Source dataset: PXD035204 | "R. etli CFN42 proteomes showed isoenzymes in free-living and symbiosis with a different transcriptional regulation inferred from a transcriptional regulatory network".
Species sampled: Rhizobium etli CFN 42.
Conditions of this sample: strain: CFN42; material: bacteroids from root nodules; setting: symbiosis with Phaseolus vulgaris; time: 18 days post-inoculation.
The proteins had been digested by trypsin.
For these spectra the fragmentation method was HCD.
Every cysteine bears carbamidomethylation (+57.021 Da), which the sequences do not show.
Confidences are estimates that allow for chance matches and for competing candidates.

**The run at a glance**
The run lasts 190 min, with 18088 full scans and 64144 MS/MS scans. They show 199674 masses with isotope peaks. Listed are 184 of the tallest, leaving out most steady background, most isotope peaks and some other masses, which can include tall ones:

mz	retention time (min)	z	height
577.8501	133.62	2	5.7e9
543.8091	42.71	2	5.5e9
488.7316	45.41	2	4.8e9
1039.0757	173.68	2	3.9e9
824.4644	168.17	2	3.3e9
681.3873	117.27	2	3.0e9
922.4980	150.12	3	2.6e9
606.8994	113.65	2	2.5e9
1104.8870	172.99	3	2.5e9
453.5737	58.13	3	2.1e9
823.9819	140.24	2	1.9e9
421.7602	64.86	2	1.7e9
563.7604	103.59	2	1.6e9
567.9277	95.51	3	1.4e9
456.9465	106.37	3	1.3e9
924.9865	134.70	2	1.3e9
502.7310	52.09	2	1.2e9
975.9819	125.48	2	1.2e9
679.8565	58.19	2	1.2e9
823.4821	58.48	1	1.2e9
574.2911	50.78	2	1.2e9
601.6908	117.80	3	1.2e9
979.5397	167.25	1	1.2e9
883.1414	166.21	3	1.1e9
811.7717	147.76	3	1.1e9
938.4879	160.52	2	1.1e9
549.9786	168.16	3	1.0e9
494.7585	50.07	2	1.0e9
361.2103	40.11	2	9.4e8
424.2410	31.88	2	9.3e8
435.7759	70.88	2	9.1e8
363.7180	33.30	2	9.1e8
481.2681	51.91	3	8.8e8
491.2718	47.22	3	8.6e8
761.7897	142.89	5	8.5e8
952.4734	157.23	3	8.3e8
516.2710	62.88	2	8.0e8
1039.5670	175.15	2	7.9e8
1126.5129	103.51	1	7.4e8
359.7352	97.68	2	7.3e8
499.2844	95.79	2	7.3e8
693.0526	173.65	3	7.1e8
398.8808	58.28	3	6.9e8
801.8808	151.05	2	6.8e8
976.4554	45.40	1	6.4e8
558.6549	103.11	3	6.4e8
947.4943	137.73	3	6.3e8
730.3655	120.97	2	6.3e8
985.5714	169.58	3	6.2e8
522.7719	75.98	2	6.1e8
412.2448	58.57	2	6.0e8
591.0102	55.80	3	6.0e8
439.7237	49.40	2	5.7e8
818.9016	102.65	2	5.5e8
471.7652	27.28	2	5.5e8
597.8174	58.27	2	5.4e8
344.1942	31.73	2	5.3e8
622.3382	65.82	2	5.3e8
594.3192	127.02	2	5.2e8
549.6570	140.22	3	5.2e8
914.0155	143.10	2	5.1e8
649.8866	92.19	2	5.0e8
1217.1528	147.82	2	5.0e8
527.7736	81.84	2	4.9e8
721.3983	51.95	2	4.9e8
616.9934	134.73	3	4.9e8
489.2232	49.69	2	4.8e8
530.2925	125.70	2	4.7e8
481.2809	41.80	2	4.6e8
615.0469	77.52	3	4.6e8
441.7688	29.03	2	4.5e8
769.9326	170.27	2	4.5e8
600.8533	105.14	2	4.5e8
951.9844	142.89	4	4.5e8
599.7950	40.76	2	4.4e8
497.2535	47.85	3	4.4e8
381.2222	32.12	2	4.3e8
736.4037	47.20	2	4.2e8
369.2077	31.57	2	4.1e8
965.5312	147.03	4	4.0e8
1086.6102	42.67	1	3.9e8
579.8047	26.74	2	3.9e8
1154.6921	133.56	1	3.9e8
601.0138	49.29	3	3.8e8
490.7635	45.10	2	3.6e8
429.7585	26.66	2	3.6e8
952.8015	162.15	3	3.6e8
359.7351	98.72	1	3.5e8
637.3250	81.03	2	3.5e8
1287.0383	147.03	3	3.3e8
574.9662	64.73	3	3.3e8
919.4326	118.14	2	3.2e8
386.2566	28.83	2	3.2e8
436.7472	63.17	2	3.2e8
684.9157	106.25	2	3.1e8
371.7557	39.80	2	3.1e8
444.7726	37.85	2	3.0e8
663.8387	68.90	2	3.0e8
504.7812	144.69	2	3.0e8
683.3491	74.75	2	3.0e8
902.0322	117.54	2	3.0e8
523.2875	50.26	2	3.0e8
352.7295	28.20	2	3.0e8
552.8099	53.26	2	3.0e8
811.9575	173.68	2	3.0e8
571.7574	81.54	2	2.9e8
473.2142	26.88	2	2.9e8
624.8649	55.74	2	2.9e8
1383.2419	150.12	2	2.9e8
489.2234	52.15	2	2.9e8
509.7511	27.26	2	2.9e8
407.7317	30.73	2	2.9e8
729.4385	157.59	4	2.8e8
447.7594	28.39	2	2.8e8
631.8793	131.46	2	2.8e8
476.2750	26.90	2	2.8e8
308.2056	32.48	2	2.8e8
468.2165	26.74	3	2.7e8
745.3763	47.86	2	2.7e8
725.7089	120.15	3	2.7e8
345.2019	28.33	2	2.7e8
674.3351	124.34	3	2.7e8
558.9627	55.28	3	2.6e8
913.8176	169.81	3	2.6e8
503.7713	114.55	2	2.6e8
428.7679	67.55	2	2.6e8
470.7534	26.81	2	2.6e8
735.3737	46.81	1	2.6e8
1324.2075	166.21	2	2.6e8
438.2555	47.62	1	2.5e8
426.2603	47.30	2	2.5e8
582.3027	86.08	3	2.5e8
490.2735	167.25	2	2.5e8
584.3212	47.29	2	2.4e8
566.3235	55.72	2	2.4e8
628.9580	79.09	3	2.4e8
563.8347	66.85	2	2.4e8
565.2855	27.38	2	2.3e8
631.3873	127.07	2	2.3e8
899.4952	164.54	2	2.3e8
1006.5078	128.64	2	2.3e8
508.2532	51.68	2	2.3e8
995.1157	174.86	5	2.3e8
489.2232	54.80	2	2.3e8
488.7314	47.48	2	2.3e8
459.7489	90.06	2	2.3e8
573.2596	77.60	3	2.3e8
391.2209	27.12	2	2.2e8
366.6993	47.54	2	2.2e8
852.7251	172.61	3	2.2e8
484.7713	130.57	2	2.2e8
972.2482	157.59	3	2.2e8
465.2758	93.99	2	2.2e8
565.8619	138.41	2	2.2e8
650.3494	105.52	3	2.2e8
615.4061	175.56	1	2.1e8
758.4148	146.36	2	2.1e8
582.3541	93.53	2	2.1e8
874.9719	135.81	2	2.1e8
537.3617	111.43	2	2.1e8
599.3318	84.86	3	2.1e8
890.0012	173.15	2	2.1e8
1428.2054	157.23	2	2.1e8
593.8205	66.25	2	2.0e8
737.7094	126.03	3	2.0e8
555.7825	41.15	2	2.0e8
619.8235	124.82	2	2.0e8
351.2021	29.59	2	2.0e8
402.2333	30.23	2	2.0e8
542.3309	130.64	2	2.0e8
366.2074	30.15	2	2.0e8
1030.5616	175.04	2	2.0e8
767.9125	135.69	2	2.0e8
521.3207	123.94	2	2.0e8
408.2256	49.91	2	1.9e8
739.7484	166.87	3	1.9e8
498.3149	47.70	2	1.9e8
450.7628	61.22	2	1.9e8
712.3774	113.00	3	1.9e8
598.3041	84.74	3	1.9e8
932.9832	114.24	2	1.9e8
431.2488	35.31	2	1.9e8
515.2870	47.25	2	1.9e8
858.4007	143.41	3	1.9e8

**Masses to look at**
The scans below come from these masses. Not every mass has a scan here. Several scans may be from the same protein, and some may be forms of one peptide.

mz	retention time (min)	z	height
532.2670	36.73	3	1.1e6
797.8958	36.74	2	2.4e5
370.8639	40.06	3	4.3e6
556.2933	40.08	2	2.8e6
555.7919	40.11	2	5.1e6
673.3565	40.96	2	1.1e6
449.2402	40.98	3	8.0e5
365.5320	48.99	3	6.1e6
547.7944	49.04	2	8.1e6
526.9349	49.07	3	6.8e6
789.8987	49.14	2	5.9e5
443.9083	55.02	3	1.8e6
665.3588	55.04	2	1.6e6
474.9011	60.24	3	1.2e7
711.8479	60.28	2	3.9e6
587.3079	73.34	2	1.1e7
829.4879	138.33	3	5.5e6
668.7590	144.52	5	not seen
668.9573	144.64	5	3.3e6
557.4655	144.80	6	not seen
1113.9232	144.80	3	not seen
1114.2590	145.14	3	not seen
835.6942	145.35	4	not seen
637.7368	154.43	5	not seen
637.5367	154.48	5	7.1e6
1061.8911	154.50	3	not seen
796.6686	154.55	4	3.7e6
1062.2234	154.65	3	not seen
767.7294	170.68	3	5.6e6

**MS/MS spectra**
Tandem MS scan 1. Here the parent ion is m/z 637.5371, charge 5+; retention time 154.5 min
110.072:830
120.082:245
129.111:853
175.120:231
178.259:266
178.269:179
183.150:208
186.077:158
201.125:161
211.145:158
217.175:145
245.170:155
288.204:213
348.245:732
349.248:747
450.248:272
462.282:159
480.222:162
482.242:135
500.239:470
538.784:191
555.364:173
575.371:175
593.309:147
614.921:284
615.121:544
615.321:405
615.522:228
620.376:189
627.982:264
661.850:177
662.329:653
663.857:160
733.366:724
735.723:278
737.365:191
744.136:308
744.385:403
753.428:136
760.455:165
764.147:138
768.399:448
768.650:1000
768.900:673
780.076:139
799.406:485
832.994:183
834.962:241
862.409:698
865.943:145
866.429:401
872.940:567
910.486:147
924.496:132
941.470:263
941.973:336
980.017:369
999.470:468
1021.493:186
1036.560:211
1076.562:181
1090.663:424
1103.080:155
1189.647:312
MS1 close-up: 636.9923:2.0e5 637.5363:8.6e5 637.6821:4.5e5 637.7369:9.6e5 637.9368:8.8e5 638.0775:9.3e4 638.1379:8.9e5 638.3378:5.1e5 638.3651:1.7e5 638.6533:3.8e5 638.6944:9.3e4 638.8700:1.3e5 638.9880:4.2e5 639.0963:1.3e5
Peak identities:
110.072: H immonium
733.366: y6
862.409: y7
662.329: y5
872.940: y15^2
615.121: y27^5 13C
799.406: y14^2
500.239: y8^2
999.470: y8
615.321: y27^5 13C2
866.429: b8
980.017: b18^2
941.973: y16^2 13C
1189.647: b11
614.921: y27^5
735.723: y19^3
450.248: y3
627.982: y16^3
941.470: y16^2
120.082: F immonium
175.120: y1
615.522: y27^5 13C3
1036.560: b19^2
183.150: a2
538.784: b10^2
1076.562: b10
661.850: y11^2
480.222: internal-PSGTH
211.145: b2
1103.080: y19^2
593.309: b6
Putative peptide: IPSGTHLCIPLLHFSTSPLLHEAPDQFR (confident)
From: Cytochrome P450 monooxygenase protein (RHE_PD00249, Q8KLD6)

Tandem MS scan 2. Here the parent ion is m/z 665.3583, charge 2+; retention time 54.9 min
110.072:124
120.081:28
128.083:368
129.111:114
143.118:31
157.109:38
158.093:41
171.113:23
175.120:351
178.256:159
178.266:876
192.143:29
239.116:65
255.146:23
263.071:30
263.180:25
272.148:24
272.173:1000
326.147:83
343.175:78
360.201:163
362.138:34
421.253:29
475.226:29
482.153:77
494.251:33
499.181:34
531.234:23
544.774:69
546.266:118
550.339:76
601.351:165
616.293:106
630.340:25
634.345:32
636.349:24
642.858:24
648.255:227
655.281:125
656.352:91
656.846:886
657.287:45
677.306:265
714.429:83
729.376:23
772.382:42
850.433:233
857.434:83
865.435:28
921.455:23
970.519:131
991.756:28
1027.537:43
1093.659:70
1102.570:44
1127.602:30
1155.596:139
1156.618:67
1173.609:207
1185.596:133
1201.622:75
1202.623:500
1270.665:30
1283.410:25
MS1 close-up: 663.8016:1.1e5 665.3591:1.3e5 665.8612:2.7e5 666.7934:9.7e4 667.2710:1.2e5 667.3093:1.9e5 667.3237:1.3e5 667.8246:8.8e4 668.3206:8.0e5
Peak identities:
656.846: p-NH3^2
175.120: y1
1173.609: y10
601.351: y5
360.201: y3
1155.596: b10
970.519: b8
616.293: b5
656.352: p-H2O^2
714.429: y6
857.434: b7
343.175: y3-NH3
1102.570: y9
1027.537: b9
158.093: y1-NH3
157.109: y1-H2O
1127.602: a10
729.376: b6
Putative peptide: RAMQELQLGQR (confident)
From: Cytochrome P450 monooxygenase protein (RHE_PD00249, Q8KLD6)

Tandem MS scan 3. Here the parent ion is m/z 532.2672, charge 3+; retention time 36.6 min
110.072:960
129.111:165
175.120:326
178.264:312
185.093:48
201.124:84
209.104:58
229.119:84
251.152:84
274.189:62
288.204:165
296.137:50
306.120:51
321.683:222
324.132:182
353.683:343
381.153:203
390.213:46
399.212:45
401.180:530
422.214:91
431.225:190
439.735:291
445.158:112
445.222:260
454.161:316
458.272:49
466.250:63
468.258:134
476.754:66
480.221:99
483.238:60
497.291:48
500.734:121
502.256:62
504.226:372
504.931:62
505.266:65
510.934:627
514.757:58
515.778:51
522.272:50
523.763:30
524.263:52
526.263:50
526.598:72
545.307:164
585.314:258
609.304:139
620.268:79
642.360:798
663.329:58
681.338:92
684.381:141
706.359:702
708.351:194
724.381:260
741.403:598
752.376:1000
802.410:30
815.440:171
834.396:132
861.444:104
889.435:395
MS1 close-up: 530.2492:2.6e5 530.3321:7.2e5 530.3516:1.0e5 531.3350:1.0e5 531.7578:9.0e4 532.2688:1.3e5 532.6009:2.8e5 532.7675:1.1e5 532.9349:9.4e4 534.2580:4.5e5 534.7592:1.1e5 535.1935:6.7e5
Peak identities:
752.376: b6
110.072: H immonium
642.360: y6-CH4SO
706.359: y6
510.934: p-CH4SO^3
889.435: b7
353.683: y6^2
175.120: y1
445.222: b7^2
724.381: a6
321.683: y6-CH4SO^2
545.307: y5-CH4SO
609.304: y5
861.444: a7
681.338: b5
422.214: y7^2
526.598: p-H2O^3 13C
274.189: y2
483.238: b3
663.329: b5-H2O
526.263: p-H2O^3
522.272: y4
458.272: y4-CH4SO
390.213: y7-CH4SO^2
Putative peptide: RYYPTAHPSM[Oxidation]TVR (confident)
From: Cytochrome P450 monooxygenase protein (RHE_PD00249, Q8KLD6)

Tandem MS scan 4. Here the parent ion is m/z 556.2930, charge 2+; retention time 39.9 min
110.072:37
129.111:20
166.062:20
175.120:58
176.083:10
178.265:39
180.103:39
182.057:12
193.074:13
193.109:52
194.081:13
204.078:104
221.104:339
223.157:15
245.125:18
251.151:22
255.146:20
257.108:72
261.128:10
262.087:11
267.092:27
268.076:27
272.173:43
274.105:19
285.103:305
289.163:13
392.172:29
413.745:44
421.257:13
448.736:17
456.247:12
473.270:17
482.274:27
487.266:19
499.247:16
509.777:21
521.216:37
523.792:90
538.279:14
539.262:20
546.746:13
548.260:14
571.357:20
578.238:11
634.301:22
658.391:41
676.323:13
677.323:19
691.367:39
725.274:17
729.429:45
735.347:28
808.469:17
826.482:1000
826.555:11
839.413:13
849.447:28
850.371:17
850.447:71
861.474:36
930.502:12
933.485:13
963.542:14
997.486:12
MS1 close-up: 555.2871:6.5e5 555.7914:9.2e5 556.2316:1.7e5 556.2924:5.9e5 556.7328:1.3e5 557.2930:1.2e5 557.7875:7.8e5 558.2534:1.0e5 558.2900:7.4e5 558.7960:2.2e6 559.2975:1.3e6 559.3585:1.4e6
Peak identities:
826.482: y8
221.104: b2-CH4SO
285.103: b2
523.792: p-CH4SO^2
257.108: a2
175.120: y1
729.429: y7
413.745: y8^2
272.173: y2
658.391: y6
110.072: H immonium
482.274: y9^2
267.092: b2-H2O
571.357: y5
255.146: y2-NH3
808.469: y8-H2O
473.270: y9-H2O^2
963.542: y9
839.413: b8
456.247: internal-PASSL
Putative peptide: M[Oxidation]HPASSLVPR selected as M+1 (confident)
From: Cytochrome P450 monooxygenase protein (RHE_PD00249, Q8KLD6)

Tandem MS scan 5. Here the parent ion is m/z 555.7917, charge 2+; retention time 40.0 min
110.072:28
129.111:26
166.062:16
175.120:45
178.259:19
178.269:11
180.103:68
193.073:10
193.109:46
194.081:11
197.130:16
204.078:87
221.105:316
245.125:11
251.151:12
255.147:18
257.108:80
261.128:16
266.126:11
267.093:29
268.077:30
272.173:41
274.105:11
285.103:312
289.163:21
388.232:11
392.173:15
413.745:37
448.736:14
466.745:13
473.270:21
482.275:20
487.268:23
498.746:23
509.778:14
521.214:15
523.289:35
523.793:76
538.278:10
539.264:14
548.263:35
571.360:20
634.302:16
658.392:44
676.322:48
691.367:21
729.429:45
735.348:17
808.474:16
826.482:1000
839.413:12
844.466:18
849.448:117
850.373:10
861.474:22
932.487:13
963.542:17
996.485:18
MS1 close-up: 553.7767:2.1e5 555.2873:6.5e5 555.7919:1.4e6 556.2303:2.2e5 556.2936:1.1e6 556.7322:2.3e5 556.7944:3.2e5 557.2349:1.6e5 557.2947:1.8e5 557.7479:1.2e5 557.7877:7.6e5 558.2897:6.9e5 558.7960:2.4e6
Peak identities:
826.482: y8
221.105: b2-CH4SO
285.103: b2
257.108: a2
523.793: p-CH4SO^2
175.120: y1
729.429: y7
658.392: y6
272.173: y2
413.745: y8^2
267.093: b2-H2O
110.072: H immonium
473.270: y9-H2O^2
571.360: y5
482.275: y9^2
255.147: y2-NH3
963.542: y9
808.474: y8-H2O
197.130: internal-VP
839.413: b8
Putative peptide: M[Oxidation]HPASSLVPR (confident)
From: Cytochrome P450 monooxygenase protein (RHE_PD00249, Q8KLD6)

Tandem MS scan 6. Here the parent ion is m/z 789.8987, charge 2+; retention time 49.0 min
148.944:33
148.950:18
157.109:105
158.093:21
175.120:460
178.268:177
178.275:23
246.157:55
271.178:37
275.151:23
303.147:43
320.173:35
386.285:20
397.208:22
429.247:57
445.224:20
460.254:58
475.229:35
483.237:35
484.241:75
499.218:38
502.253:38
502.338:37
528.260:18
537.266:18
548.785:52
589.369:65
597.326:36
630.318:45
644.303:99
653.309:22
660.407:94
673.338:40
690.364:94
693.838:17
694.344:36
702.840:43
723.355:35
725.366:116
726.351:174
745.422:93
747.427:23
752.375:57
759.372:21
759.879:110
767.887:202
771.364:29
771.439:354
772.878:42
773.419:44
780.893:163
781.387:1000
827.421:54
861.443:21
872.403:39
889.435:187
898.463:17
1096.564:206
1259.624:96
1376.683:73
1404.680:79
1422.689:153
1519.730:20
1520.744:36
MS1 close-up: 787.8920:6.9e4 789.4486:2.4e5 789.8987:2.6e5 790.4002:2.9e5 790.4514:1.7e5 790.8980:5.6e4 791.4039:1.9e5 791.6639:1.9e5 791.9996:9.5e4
Against scan 3, the neutral mass is about 16.00 Da lighter. The peaks in common include scan 3's b3, b6, b7, b7^2 and y1. Moved by the same mass: scan 3's y6 to 690.364.
Peak identities:
781.387: p-NH3^2
175.120: y1
1096.564: y10
889.435: b7
780.893: p-H2O^2
1422.689: y12
157.109: y1-H2O
644.303: b11-H2O^2
1259.624: y11
690.364: y6
1404.680: b12
1376.683: a12
752.375: b6
827.421: y7
548.785: y10^2
630.318: y11^2
303.147: b2-NH3
702.840: b12^2
673.338: y6-NH3
872.403: b7-NH3
320.173: b2
483.237: b3
653.309: b11^2
158.093: y1-NH3
861.443: a7
445.224: b7^2
528.260: b9-H2O^2
537.266: b9^2
898.463: y8
693.838: b12-H2O^2
Putative peptide: RYYPTAHPSMTVR (confident)
From: Cytochrome P450 monooxygenase protein (RHE_PD00249, Q8KLD6)

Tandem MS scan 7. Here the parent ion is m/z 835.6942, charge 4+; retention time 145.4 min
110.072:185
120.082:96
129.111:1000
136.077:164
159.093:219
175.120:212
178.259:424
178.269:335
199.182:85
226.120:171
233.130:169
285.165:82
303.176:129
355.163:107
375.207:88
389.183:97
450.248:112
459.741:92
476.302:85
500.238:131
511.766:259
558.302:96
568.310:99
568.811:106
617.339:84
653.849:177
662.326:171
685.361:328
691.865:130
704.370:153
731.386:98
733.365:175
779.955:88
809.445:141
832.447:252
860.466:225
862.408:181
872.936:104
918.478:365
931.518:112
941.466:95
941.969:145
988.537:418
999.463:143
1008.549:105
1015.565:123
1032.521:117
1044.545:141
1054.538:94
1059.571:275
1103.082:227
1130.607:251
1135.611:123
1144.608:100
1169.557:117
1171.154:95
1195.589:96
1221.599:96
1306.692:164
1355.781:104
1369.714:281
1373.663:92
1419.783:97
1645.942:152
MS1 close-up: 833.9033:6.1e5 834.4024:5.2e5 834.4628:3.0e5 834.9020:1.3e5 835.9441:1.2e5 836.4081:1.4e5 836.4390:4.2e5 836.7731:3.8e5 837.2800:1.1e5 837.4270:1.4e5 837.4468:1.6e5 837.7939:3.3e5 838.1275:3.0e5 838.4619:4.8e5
Against scan 1, the neutral mass is about 156.10 Da heavier. Shared peaks include scan 1's y5, y6, y7, y8, y8^2, y15^2, y16^2 and y19^2.
Peak identities:
129.111: a1
511.766: b9^2
1103.082: y19^2
175.120: y1
110.072: H immonium
862.408: y7
733.365: y6
662.326: y5
941.969: y16^2 13C
999.463: y8
500.238: y8^2
1135.611: b10
450.248: y3
568.811: b10^2 13C
872.936: y15^2
568.310: b10^2
731.386: b7-H2O
120.082: F immonium
941.466: y16^2
1171.154: b21^2
1054.538: y18^2
375.207: b7^2
Putative peptide: RIPSGTHLCIPLLHFSTSPLLHEAPDQFR (fairly confident)
From: Cytochrome P450 monooxygenase protein (RHE_PD00249, Q8KLD6)

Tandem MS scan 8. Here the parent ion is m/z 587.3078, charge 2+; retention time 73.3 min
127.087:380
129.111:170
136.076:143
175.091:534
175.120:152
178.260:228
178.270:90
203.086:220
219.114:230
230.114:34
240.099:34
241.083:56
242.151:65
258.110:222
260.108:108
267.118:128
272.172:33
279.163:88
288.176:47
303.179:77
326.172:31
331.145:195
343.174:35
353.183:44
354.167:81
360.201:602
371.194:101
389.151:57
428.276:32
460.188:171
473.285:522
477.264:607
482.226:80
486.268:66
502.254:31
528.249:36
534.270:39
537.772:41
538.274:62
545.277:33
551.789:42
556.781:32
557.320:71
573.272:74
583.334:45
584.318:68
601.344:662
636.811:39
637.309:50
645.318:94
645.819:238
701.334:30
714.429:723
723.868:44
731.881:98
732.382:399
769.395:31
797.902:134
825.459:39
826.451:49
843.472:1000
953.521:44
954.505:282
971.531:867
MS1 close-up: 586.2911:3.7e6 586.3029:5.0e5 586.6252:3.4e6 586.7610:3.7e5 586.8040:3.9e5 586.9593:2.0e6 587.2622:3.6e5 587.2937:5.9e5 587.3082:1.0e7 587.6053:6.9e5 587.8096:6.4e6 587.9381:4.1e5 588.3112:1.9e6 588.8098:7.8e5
Against scan 2, the neutral mass is about 156.10 Da lighter. The peaks in common include that scan's y1, y3, y5 and y6. Moved by the same mass: scan 2's b5 to 460.188 (b4 here), b6 to 573.272 (b5 here), b7 to 701.334 (b6 here).
Peak identities:
843.472: y7
971.531: y8
714.429: y6
601.344: y5
477.264: y8-H2O^2
360.201: y3
175.091: a2
473.285: y4
954.505: y8-NH3
258.110: internal-QE
203.086: b2
331.145: b3
460.188: b4
175.120: y1
260.108: internal-MQ
371.194: internal-QEL
303.179: y2
573.272: b5
584.318: y5-NH3
486.268: y8^2
242.151: internal-LQ
389.151: internal-MQE
826.451: y7-NH3
353.183: internal-QEL-H2O
953.521: y8-H2O
551.789: y9^2
825.459: y7-H2O
343.174: y3-NH3
240.099: internal-QE-H2O
230.114: internal-QE-CO
545.277: a5
701.334: b6
Putative peptide: AMQELQLGQR (confident)
From: Cytochrome P450 monooxygenase protein (RHE_PD00249, Q8KLD6)

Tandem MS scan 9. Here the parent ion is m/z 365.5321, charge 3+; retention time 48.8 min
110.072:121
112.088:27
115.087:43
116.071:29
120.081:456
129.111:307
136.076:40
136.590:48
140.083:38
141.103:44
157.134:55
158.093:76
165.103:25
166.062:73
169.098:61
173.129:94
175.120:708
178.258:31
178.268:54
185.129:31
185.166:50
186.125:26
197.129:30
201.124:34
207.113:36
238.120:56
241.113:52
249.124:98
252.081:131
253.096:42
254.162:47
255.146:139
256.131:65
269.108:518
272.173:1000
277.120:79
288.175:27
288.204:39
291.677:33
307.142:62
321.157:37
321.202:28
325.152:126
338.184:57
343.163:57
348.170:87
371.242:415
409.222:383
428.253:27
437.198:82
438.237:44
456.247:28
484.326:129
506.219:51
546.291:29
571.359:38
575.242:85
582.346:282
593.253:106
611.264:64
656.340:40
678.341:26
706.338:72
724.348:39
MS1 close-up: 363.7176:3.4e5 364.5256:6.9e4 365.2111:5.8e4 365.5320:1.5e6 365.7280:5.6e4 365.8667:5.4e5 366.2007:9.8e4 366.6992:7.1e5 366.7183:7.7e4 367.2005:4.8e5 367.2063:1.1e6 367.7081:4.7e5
Relative to scan 5, this peptide measures about 15.99 Da lighter. The peaks in common include that scan's y1, y2 and y5. Moved by the same mass: that scan's b2 to 269.108.
Peak identities:
272.173: y2
175.120: y1
269.108: b2
371.242: y3
255.146: y2-NH3
484.326: y4
110.072: H immonium
593.253: b6-H2O
173.129: internal-SL-CO
437.198: b4
158.093: y1-NH3
706.338: b7-H2O
256.131: internal-PAS
611.264: b6
169.098: internal-PA
343.163: internal-PASS
238.120: internal-PAS-H2O
241.113: a2
506.219: b5-H2O
136.590: y2^2
254.162: y2-H2O
141.103: internal-PA-CO
724.348: b7
571.359: y5
201.124: internal-SL
197.129: internal-VP
456.247: internal-PASSL
112.088: R-NH3 immonium
186.125: y3^2
Putative peptide: MHPASSLVPR (confident)
From: Cytochrome P450 monooxygenase protein (RHE_PD00249, Q8KLD6)

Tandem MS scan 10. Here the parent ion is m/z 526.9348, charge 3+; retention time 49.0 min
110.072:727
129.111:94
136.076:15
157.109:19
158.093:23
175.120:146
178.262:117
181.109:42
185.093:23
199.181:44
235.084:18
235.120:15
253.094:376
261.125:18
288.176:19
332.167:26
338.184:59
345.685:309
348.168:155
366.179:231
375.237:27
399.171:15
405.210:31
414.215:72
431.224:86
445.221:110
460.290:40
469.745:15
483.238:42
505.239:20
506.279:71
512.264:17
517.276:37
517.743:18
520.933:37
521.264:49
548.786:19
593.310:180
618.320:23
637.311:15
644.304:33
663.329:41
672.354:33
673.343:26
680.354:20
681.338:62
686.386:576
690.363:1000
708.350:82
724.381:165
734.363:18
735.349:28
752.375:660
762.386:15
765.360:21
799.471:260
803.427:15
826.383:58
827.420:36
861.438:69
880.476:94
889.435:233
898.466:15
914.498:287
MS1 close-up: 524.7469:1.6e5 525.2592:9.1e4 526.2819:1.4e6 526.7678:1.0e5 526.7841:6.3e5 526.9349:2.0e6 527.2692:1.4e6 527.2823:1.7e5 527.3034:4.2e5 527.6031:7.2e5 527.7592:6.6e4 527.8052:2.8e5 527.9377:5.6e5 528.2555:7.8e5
The same neutral mass as scan 6, in a different charge state and at about the same time. The peaks in common include that scan's b6, b7, b7^2, y1, y6, y7, y8 and y10^2.
Peak identities:
690.363: y6
110.072: H immonium
752.375: b6
345.685: y6^2
889.435: b7
593.310: y5
724.381: a6
175.120: y1
445.221: b7^2
414.215: y7^2
506.279: y4
861.438: a7
681.338: b5
521.264: p-NH3^3
483.238: b3
663.329: b5-H2O
520.933: p-H2O^3
827.420: y7
672.354: y6-H2O
644.304: b11-H2O^2
405.210: y7-H2O^2
735.349: b6-NH3
375.237: y3
673.343: y6-NH3
332.167: b5-H2O^2
185.093: internal-PS
158.093: y1-NH3
157.109: y1-H2O
548.786: y10^2
261.125: internal-YP
734.363: b6-H2O
898.466: y8
136.076: Y immonium
235.120: internal-HP
Putative peptide: RYYPTAHPSMTVR (confident)
From: Cytochrome P450 monooxygenase protein (RHE_PD00249, Q8KLD6)
Probably mixed in: HDIPETLAR/2 at m/z 526.28, with b2 253.094, b3 366.179, y4 460.290, y6 686.386, y7 799.471, y8 914.498

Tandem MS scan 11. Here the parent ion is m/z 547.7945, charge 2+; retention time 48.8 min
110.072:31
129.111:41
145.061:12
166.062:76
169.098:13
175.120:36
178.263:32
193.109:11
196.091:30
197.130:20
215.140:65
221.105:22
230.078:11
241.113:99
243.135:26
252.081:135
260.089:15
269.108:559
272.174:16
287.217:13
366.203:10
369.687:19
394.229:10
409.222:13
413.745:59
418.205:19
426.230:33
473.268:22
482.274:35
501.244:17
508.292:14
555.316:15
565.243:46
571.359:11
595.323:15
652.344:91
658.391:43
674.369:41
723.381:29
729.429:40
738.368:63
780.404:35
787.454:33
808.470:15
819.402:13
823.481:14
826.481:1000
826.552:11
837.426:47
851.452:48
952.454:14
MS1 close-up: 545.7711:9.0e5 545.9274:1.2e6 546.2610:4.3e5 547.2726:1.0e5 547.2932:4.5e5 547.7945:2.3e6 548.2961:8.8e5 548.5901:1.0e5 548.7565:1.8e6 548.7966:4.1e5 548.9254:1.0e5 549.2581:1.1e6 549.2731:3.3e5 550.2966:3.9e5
Same neutral mass as scan 9, at another charge and at about the same time. Recurring here: that scan's b2, y1, y2 and y5.
Peak identities:
826.481: y8
269.108: b2
241.113: a2
413.745: y8^2
658.391: y6
729.429: y7
175.120: y1
482.274: y9^2
110.072: H immonium
473.268: y9-H2O^2
197.130: internal-VP
272.174: y2
555.316: internal-PASSLV
808.470: y8-H2O
169.098: internal-PA
571.359: y5
Putative peptide: MHPASSLVPR (confident)
From: Cytochrome P450 monooxygenase protein (RHE_PD00249, Q8KLD6)

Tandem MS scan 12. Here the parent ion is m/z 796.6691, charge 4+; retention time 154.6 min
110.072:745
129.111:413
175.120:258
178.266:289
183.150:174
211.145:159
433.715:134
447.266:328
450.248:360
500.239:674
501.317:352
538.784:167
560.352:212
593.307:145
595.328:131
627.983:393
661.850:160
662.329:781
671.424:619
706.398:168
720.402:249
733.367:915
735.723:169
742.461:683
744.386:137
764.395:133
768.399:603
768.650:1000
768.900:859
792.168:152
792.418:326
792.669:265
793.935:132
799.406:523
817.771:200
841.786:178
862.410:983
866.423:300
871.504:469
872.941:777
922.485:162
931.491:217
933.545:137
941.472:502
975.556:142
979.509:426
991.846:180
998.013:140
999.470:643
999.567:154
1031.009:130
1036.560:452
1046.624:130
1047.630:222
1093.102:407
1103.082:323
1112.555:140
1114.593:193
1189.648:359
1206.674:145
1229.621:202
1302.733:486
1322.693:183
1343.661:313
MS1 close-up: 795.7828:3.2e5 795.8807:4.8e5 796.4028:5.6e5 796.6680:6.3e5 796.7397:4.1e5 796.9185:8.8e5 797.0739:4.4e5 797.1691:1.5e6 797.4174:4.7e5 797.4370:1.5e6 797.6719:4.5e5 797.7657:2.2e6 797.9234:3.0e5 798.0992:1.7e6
The same neutral mass as scan 1, at another charge and at about the same time. Shared peaks include that scan's y8^2, y11^2, y14^2, y15^2, y16^2, y16^3, y19^2 and y19^3.
Peak identities:
768.650: y27^4 13C
862.410: y7
733.367: y6
768.900: y27^4 13C2
662.329: y5
872.941: y15^2
110.072: H immonium
500.239: y8^2
999.470: y8
768.399: y27^4
799.406: y14^2
941.472: y16^2
1302.733: b12
1036.560: b19^2
979.509: b9
1093.102: b20^2
627.983: y16^3
450.248: y3
1189.648: b11
792.418: p-NH3^4
1103.082: y19^2
866.423: b8
792.669: p-NH3^4 13C
175.120: y1
720.402: b13^2
931.491: b17^2
817.771: b22^3
1322.693: y11
991.846: y26^3
183.150: a2
735.723: y19^3
706.398: b7
538.784: b10^2
922.485: b17-H2O^2
661.850: y11^2
211.145: b2
792.168: p-H2O^4
593.307: b6
998.013: y17^2
1112.555: y9
433.715: b8^2
793.935: b14^2
595.328: b11^2
Putative peptide: IPSGTHLCIPLLHFSTSPLLHEAPDQFR (fairly confident)
From: Cytochrome P450 monooxygenase protein (RHE_PD00249, Q8KLD6)

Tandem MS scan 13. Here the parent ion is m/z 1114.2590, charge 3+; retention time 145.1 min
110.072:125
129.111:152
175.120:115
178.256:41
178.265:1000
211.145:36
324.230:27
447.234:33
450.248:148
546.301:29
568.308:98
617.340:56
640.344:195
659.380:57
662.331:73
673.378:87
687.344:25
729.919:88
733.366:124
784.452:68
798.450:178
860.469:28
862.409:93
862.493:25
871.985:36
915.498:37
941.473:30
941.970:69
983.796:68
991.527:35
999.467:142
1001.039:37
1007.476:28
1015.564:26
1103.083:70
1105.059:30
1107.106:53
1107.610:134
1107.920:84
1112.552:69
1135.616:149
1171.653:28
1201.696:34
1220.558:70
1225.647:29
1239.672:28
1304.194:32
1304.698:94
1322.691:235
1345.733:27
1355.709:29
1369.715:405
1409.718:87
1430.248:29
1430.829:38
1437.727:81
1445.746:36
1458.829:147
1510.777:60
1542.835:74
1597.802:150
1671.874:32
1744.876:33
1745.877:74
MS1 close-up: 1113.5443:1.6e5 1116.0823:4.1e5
Peak identities:
1322.691: y11
798.450: b14^2
1597.802: y14
1135.616: b10
450.248: y3
1458.829: b13
999.467: y8
1107.610: a10
110.072: H immonium
733.366: y6
175.120: y1
568.308: b10^2
1304.698: b23^2 13C
862.409: y7
729.919: b13^2
673.378: b12^2
1409.718: y12
1107.920: p-H2O^3
1745.877: y15 13C
662.331: y5
1103.083: y19^2
1112.552: y9
941.970: y16^2 13C
1510.777: y13
1430.829: a13
915.498: b16^2
871.985: b15^2
211.145: internal-IP
1744.876: y15
1304.194: b23^2
941.473: y16^2
1355.709: y23-H2O^2
1225.647: y10
1239.672: b22^2
324.230: internal-IPL
862.493: b8
Putative peptide: RIPSGTHLCIPLLHFSTSPLLHEAPDQFR selected as M+1 (confident)
From: Cytochrome P450 monooxygenase protein (RHE_PD00249, Q8KLD6)

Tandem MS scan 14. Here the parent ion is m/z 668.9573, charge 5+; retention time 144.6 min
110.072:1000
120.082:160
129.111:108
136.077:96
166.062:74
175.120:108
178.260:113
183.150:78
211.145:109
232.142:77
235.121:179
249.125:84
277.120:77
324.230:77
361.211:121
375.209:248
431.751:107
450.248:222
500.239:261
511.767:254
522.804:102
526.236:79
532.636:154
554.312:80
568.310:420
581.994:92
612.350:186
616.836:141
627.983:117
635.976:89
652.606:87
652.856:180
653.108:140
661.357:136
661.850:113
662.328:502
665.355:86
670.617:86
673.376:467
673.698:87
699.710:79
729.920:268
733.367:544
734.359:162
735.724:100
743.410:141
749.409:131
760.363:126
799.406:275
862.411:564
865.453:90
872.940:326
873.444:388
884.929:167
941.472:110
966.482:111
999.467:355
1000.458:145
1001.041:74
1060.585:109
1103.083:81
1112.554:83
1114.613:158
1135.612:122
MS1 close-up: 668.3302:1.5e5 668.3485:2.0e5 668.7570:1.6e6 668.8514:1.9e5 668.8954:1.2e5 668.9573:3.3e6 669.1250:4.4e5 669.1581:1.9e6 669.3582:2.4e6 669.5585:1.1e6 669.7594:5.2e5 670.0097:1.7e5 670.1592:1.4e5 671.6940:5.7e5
Peak identities:
110.072: H immonium
862.411: y7
733.367: y6
662.328: y5
673.376: b12^2
568.310: b10^2
873.444: y15^2 13C
999.467: y8
872.940: y15^2
799.406: y14^2
729.920: b13^2
500.239: y8^2
511.767: b9^2
375.209: b7^2
450.248: y3
612.350: b6
120.082: F immonium
1114.613: b20^2
532.636: b14^3
616.836: b11^2
743.410: b20^3
749.409: b7
1135.612: b10
627.983: y16^3
661.850: y11^2
941.472: y16^2
211.145: internal-IP
175.120: y1
431.751: b8^2
735.724: y19^3
665.355: p-NH3^5
1112.554: y9
1103.083: y19^2
183.150: internal-IP-CO
324.230: internal-IPL
Putative peptide: RIPSGTHLCIPLLHFSTSPLLHEAPDQFR selected as M+1 (confident)
From: Cytochrome P450 monooxygenase protein (RHE_PD00249, Q8KLD6)

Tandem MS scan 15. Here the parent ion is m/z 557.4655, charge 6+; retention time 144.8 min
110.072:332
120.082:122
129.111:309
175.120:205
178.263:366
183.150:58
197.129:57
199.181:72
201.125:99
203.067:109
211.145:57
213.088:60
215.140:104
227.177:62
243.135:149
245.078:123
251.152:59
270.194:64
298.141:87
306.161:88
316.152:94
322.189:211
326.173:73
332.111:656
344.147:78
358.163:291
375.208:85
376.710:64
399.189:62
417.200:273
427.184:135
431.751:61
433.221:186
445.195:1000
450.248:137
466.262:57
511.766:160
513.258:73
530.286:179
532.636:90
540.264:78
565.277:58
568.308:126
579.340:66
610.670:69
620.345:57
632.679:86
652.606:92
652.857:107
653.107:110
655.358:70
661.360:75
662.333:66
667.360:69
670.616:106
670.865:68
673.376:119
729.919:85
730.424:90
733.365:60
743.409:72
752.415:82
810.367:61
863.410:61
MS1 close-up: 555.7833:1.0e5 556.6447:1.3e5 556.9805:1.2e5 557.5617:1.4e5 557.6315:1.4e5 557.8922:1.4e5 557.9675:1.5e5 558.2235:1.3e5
Same neutral mass as scan 7, in a different charge state. Recurring here: scan 7's b7^2, b9^2, b10^2, y1, y3, y5 and y6.
Peak identities:
110.072: H immonium
322.189: y2
175.120: y1
433.221: y3-NH3
511.766: b9^2
450.248: y3
568.308: b10^2
120.082: F immonium
673.376: b12^2
730.424: b13^2 13C
532.636: b14^3
298.141: internal-EAP
375.208: b7^2
729.919: b13^2
743.409: b20^3
610.670: b16^3
662.333: y5
270.194: b2
431.751: b8^2
733.365: y6
565.277: y4
Putative peptide: RIPSGTHLCIPLLHFSTSPLLHEAPDQFR (confident)
From: Cytochrome P450 monooxygenase protein (RHE_PD00249, Q8KLD6)

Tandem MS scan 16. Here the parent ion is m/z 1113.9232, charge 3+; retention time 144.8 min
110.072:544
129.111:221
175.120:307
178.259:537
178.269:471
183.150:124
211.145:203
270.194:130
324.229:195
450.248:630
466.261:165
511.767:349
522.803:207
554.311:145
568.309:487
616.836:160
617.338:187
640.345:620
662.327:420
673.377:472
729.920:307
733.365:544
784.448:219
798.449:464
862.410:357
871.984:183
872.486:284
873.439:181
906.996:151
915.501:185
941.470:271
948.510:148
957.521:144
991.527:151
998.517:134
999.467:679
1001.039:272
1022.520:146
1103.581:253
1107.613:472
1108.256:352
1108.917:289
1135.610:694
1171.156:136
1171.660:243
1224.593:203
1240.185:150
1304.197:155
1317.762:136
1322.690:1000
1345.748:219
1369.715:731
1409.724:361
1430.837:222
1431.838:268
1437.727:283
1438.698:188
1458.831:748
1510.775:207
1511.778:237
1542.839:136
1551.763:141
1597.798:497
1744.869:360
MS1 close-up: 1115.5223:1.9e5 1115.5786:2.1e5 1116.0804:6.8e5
The same neutral mass as scan 7, at another charge. Shared peaks include that scan's b21^2, y1, y3, y5, y6, y7, y8 and y16^2.
Peak identities:
1322.690: y11
1458.831: b13
1135.610: b10
999.467: y8
450.248: y3
110.072: H immonium
733.365: y6
1597.798: y14
568.309: b10^2
1107.613: a10
673.377: b12^2
798.449: b14^2
662.327: y5
1409.724: y12
1744.869: y15
862.410: y7
1108.256: p-NH3^3
511.767: b9^2
729.920: b13^2
175.120: y1
872.486: b15^2 13C
941.470: y16^2
1431.838: a13 13C
1171.660: b21^2 13C
1511.778: y13 13C
1430.837: a13
1345.748: b12
1510.775: y13
211.145: internal-IP
324.229: internal-IPL
617.338: b11^2 13C
915.501: b16^2
871.984: b15^2
616.836: b11^2
1304.197: b23^2
1022.520: b9
1171.156: b21^2
270.194: b2
183.150: internal-IP-CO
Putative peptide: RIPSGTHLCIPLLHFSTSPLLHEAPDQFR (confident)
From: Cytochrome P450 monooxygenase protein (RHE_PD00249, Q8KLD6)

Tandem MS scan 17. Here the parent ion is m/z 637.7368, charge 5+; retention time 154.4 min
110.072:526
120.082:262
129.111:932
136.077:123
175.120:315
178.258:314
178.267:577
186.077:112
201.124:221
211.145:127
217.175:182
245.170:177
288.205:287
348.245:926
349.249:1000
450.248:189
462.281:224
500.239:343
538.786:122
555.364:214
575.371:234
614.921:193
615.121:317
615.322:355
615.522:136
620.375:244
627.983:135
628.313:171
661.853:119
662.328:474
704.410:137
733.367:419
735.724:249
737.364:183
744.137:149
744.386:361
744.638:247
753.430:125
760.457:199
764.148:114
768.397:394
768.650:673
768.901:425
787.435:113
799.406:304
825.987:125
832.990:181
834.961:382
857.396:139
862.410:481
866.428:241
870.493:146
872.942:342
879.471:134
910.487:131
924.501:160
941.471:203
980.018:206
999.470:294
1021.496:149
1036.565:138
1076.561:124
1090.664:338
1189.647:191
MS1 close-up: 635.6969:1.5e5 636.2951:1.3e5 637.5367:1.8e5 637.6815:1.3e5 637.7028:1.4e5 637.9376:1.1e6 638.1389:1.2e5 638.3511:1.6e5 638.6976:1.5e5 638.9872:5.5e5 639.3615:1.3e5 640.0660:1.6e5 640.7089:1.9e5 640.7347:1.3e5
Peak identities:
110.072: H immonium
862.410: y7
662.328: y5
733.367: y6
615.322: y27^5 13C2
500.239: y8^2
872.942: y15^2
615.121: y27^5 13C
175.120: y1
799.406: y14^2
999.470: y8
120.082: F immonium
735.724: y19^3
866.428: b8
980.018: b18^2
941.471: y16^2
614.921: y27^5
1189.647: b11
450.248: y3
628.313: y16^3 13C
1036.565: b19^2
615.522: y27^5 13C3
627.983: y16^3
211.145: b2
1076.561: b10
538.786: b10^2
661.853: y11^2
Putative peptide: IPSGTHLCIPLLHFSTSPLLHEAPDQFR selected as M+1 (confident)
From: Cytochrome P450 monooxygenase protein (RHE_PD00249, Q8KLD6)

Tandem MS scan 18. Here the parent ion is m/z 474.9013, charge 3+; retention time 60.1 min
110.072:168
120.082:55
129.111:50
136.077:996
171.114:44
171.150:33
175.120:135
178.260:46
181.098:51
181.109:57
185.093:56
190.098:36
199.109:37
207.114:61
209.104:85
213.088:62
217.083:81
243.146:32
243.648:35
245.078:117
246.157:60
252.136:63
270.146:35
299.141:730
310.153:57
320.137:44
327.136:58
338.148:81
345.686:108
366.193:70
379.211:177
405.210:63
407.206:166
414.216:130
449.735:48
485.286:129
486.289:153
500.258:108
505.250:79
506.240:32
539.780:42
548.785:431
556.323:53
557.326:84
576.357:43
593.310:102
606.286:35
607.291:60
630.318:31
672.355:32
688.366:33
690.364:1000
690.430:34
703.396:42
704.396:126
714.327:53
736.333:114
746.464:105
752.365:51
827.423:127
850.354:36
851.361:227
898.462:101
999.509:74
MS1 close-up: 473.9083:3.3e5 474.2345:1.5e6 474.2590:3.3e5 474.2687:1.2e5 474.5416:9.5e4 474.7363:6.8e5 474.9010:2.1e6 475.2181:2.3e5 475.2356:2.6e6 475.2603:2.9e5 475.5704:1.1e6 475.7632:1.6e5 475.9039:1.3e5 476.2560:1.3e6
Against scan 10, this peptide measures about 156.10 Da lighter. The peaks in common include that scan's y1, y5, y6, y6^2, y7, y7^2, y8 and y10^2. Moved by the same mass: that scan's b3 to 327.136 (b2 here).
Peak identities:
690.364: y6
136.077: Y immonium
299.141: a2
548.785: y10^2
110.072: H immonium
407.206: internal-PTAH
175.120: y1
414.216: y7^2
827.423: y7
500.258: y9^2
345.686: y6^2
593.310: y5
898.462: y8
209.104: internal-AH
999.509: y9
366.193: y10^3
252.136: internal-PTA-H2O
405.210: y7-H2O^2
327.136: b2
310.153: internal-TAH
181.109: internal-AH-CO
185.093: internal-PS
181.098: internal-PT-H2O
449.735: y8^2
171.114: internal-PT-CO
539.780: y10-H2O^2
199.109: internal-PT
270.146: internal-PTA
672.355: y6-H2O
630.318: y11^2
Putative peptide: YYPTAHPSMTVR (confident)
From: Cytochrome P450 monooxygenase protein (RHE_PD00249, Q8KLD6)

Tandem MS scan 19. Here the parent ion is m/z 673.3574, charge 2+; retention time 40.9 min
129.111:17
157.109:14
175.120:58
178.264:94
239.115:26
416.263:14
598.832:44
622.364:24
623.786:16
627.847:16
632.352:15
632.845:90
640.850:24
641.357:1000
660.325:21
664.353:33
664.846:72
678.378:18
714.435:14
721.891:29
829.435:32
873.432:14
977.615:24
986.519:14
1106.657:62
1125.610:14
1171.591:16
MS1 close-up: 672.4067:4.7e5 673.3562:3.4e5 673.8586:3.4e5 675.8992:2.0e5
Compared with scan 2, this peptide measures about 16.00 Da heavier. The peaks in common include that scan's y1 and y6. Moved by the same mass: that scan's b7 to 873.432, b8 to 986.519, b10 to 1171.591.
Peak identities:
641.357: p-CH4SO^2
664.846: p-NH3^2
175.120: y1
664.353: p-H2O^2
1171.591: b10
986.519: b8
873.432: b7
1125.610: y10-CH4SO
157.109: y1-H2O
714.435: y6
Putative peptide: RAM[Oxidation]QELQLGQR (fairly confident)
From: Cytochrome P450 monooxygenase protein (RHE_PD00249, Q8KLD6)

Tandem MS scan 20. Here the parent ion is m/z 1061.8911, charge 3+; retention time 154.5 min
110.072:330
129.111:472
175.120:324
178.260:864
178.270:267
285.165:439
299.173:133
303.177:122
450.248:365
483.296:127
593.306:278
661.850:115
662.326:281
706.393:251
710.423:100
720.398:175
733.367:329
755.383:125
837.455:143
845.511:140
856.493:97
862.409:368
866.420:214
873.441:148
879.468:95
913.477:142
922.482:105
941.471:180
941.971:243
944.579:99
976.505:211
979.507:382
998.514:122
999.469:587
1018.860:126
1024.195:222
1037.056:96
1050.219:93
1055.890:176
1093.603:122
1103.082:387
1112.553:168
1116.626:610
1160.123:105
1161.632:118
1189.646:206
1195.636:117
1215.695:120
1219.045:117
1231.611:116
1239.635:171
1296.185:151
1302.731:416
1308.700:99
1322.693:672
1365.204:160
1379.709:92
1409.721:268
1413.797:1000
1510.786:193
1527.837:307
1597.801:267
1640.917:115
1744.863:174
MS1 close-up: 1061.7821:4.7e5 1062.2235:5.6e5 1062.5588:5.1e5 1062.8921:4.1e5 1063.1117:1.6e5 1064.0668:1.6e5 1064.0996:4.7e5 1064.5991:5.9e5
Same neutral mass as scan 1, at another charge and at about the same time. The peaks in common include scan 1's y3, y5, y6, y7, y8, y11^2, y16^2 and y19^2.
Peak identities:
1322.693: y11
999.469: y8
1302.731: b12
1103.082: y19^2
979.507: b9
862.409: y7
450.248: y3
110.072: H immonium
733.367: y6
175.120: y1
662.326: y5
593.306: b6
1409.721: y12
1597.801: y14
706.393: b7
941.971: y16^2 13C
1024.195: y27^3
866.420: b8
1189.646: b11
1510.786: y13
941.471: y16^2
1055.890: p-H2O^3
720.398: b13^2
1744.863: y15
1239.635: y21^2
1112.553: y9
1296.185: y22^2
837.455: b15^2
1161.632: b21^2
661.850: y11^2
922.482: b17-H2O^2
Putative peptide: IPSGTHLCIPLLHFSTSPLLHEAPDQFR (confident)
From: Cytochrome P450 monooxygenase protein (RHE_PD00249, Q8KLD6)

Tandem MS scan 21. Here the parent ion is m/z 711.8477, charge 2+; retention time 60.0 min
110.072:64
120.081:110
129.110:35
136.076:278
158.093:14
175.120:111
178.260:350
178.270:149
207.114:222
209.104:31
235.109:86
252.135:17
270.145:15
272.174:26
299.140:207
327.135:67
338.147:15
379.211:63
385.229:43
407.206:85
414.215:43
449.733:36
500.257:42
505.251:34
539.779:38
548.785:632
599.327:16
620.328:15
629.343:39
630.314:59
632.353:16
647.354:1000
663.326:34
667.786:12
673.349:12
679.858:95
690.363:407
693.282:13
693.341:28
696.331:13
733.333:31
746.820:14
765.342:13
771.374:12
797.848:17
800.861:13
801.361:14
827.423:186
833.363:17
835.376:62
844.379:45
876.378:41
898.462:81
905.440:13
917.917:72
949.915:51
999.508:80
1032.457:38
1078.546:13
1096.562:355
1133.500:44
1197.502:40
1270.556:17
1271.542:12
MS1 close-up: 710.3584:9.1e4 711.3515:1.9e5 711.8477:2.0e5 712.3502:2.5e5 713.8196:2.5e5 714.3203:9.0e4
Same neutral mass as scan 18, in a different charge state and at about the same time. Shared peaks include that scan's y7, y7^2, y8, y8^2, y9, y9^2, y10^2 and y11^2.
Peak identities:
548.785: y10^2
690.363: y6
1096.562: y10
136.076: Y immonium
299.140: a2
827.423: y7
175.120: y1
407.206: internal-PTAH
898.462: y8
999.508: y9
327.135: b2
110.072: H immonium
630.314: y11^2
414.215: y7^2
500.257: y9^2
539.779: y10-H2O^2
449.733: y8^2
733.333: b6
209.104: internal-AH
252.135: internal-PTA-H2O
270.145: internal-PTA
158.093: y1-NH3
1078.546: y10-H2O
Putative peptide: YYPTAHPSMTVR (confident)
From: Cytochrome P450 monooxygenase protein (RHE_PD00249, Q8KLD6)

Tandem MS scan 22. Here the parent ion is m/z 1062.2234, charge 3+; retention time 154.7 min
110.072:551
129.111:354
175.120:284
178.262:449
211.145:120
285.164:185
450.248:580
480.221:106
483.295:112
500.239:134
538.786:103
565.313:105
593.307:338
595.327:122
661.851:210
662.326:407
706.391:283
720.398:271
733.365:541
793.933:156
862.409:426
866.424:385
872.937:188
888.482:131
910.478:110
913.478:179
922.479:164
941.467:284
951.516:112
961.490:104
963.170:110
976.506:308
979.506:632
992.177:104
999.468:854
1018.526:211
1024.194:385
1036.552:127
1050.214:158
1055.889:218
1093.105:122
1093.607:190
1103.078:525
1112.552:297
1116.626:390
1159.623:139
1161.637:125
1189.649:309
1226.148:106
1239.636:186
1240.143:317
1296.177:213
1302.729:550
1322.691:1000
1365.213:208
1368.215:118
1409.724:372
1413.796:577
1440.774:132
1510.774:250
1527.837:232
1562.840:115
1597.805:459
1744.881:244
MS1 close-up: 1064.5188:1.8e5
Peak identities:
1322.691: y11
999.468: y8
979.506: b9
450.248: y3
110.072: H immonium
1302.729: b12
733.365: y6
1103.078: y19^2
1597.805: y14
862.409: y7
662.326: y5
866.424: b8
1024.194: y27^3
1409.724: y12
593.307: b6
1240.143: y21^2 13C
1189.649: b11
1112.552: y9
175.120: y1
941.467: y16^2
706.391: b7
720.398: b13^2
1510.774: y13
1744.881: y15
1055.889: p-H2O^3
1296.177: y22^2
661.851: y11^2
1093.607: b20^2 13C
872.937: y15^2
1239.636: y21^2
922.479: b17-H2O^2
793.933: b14^2
1159.623: y20^2
500.239: y8^2
1036.552: b19^2
1161.637: b21^2
1093.105: b20^2
595.327: b11^2
211.145: b2
951.516: a9
480.221: internal-PSGTH
1226.148: b22^2
565.313: a6
961.490: b9-H2O
538.786: b10^2
Putative peptide: IPSGTHLCIPLLHFSTSPLLHEAPDQFR selected as M+1 (confident)
From: Cytochrome P450 monooxygenase protein (RHE_PD00249, Q8KLD6)

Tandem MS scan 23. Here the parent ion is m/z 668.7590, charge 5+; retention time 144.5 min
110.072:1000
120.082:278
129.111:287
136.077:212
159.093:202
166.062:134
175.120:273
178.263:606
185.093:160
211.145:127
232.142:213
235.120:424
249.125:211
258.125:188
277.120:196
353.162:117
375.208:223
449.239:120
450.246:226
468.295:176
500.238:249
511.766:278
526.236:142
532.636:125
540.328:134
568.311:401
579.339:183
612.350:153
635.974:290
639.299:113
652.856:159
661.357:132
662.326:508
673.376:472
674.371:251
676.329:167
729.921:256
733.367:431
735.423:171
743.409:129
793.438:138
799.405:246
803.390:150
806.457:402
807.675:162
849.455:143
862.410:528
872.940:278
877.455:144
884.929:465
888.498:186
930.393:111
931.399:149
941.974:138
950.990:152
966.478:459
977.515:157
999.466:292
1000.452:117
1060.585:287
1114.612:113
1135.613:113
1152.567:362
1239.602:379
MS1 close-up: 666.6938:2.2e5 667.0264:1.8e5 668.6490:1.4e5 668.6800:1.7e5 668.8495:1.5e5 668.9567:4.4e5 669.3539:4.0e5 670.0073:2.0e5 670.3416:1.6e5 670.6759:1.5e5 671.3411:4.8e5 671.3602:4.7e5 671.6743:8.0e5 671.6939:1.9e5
Same neutral mass as scan 15, in a different charge state and at about the same time. The peaks in common include scan 15's b12^2, b13^2, b14^3, b20^3, y1, y3, y5 and y6.
Peak identities:
110.072: H immonium
862.410: y7
662.326: y5
673.376: b12^2
733.367: y6
568.311: b10^2
999.466: y8
120.082: F immonium
872.940: y15^2
511.766: b9^2
175.120: y1
729.921: b13^2
500.238: y8^2
799.405: y14^2
450.246: y3
375.208: b7^2
185.093: internal-PS
612.350: b6
743.409: b20^3
211.145: internal-IP
532.636: b14^3
1135.613: b10
1114.612: b20^2
Putative peptide: RIPSGTHLCIPLLHFSTSPLLHEAPDQFR (confident)
From: Cytochrome P450 monooxygenase protein (RHE_PD00249, Q8KLD6)

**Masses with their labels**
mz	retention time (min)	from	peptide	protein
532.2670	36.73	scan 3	RYYPTAHPSM[Oxidation]TVR	Cytochrome P450 monooxygenase protein (Q8KLD6)
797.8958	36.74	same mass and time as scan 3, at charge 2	RYYPTAHPSM[Oxidation]TVR	Cytochrome P450 monooxygenase protein (Q8KLD6)
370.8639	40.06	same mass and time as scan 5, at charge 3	M[Oxidation]HPASSLVPR	Cytochrome P450 monooxygenase protein (Q8KLD6)
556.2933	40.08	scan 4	M[Oxidation]HPASSLVPR selected as M+1	Cytochrome P450 monooxygenase protein (Q8KLD6)
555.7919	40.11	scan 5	M[Oxidation]HPASSLVPR	Cytochrome P450 monooxygenase protein (Q8KLD6)
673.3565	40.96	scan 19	RAM[Oxidation]QELQLGQR	Cytochrome P450 monooxygenase protein (Q8KLD6)
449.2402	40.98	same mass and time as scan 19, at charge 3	RAM[Oxidation]QELQLGQR	Cytochrome P450 monooxygenase protein (Q8KLD6)
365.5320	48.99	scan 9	MHPASSLVPR	Cytochrome P450 monooxygenase protein (Q8KLD6)
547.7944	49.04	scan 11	MHPASSLVPR	Cytochrome P450 monooxygenase protein (Q8KLD6)
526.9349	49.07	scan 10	RYYPTAHPSMTVR	Cytochrome P450 monooxygenase protein (Q8KLD6)
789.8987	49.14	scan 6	RYYPTAHPSMTVR	Cytochrome P450 monooxygenase protein (Q8KLD6)
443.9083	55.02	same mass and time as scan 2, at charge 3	RAMQELQLGQR	Cytochrome P450 monooxygenase protein (Q8KLD6)
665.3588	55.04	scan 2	RAMQELQLGQR	Cytochrome P450 monooxygenase protein (Q8KLD6)
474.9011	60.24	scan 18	YYPTAHPSMTVR	Cytochrome P450 monooxygenase protein (Q8KLD6)
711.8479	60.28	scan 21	YYPTAHPSMTVR	Cytochrome P450 monooxygenase protein (Q8KLD6)
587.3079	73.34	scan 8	AMQELQLGQR	Cytochrome P450 monooxygenase protein (Q8KLD6)
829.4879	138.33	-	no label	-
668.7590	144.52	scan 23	RIPSGTHLCIPLLHFSTSPLLHEAPDQFR	Cytochrome P450 monooxygenase protein (Q8KLD6)
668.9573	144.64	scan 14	RIPSGTHLCIPLLHFSTSPLLHEAPDQFR selected as M+1	Cytochrome P450 monooxygenase protein (Q8KLD6)
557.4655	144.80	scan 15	RIPSGTHLCIPLLHFSTSPLLHEAPDQFR	Cytochrome P450 monooxygenase protein (Q8KLD6)
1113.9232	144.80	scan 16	RIPSGTHLCIPLLHFSTSPLLHEAPDQFR	Cytochrome P450 monooxygenase protein (Q8KLD6)
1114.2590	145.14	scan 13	RIPSGTHLCIPLLHFSTSPLLHEAPDQFR selected as M+1	Cytochrome P450 monooxygenase protein (Q8KLD6)
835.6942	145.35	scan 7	RIPSGTHLCIPLLHFSTSPLLHEAPDQFR	Cytochrome P450 monooxygenase protein (Q8KLD6)
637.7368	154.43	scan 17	IPSGTHLCIPLLHFSTSPLLHEAPDQFR selected as M+1	Cytochrome P450 monooxygenase protein (Q8KLD6)
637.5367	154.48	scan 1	IPSGTHLCIPLLHFSTSPLLHEAPDQFR	Cytochrome P450 monooxygenase protein (Q8KLD6)
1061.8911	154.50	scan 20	IPSGTHLCIPLLHFSTSPLLHEAPDQFR	Cytochrome P450 monooxygenase protein (Q8KLD6)
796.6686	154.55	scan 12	IPSGTHLCIPLLHFSTSPLLHEAPDQFR	Cytochrome P450 monooxygenase protein (Q8KLD6)
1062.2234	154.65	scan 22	IPSGTHLCIPLLHFSTSPLLHEAPDQFR selected as M+1	Cytochrome P450 monooxygenase protein (Q8KLD6)
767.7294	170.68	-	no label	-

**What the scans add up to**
- Scans 1, 2, 3, 4, 5, 6, 7, 8, 9, 10, 11, 12, 13, 14, 15, 16, 17, 18, 19, 20, 21, 22 and 23: 7 peptides of Cytochrome P450 monooxygenase protein (RHE_PD00249, Q8KLD6). These scans cover residues 317-366 and 431-443 of its 447 residues.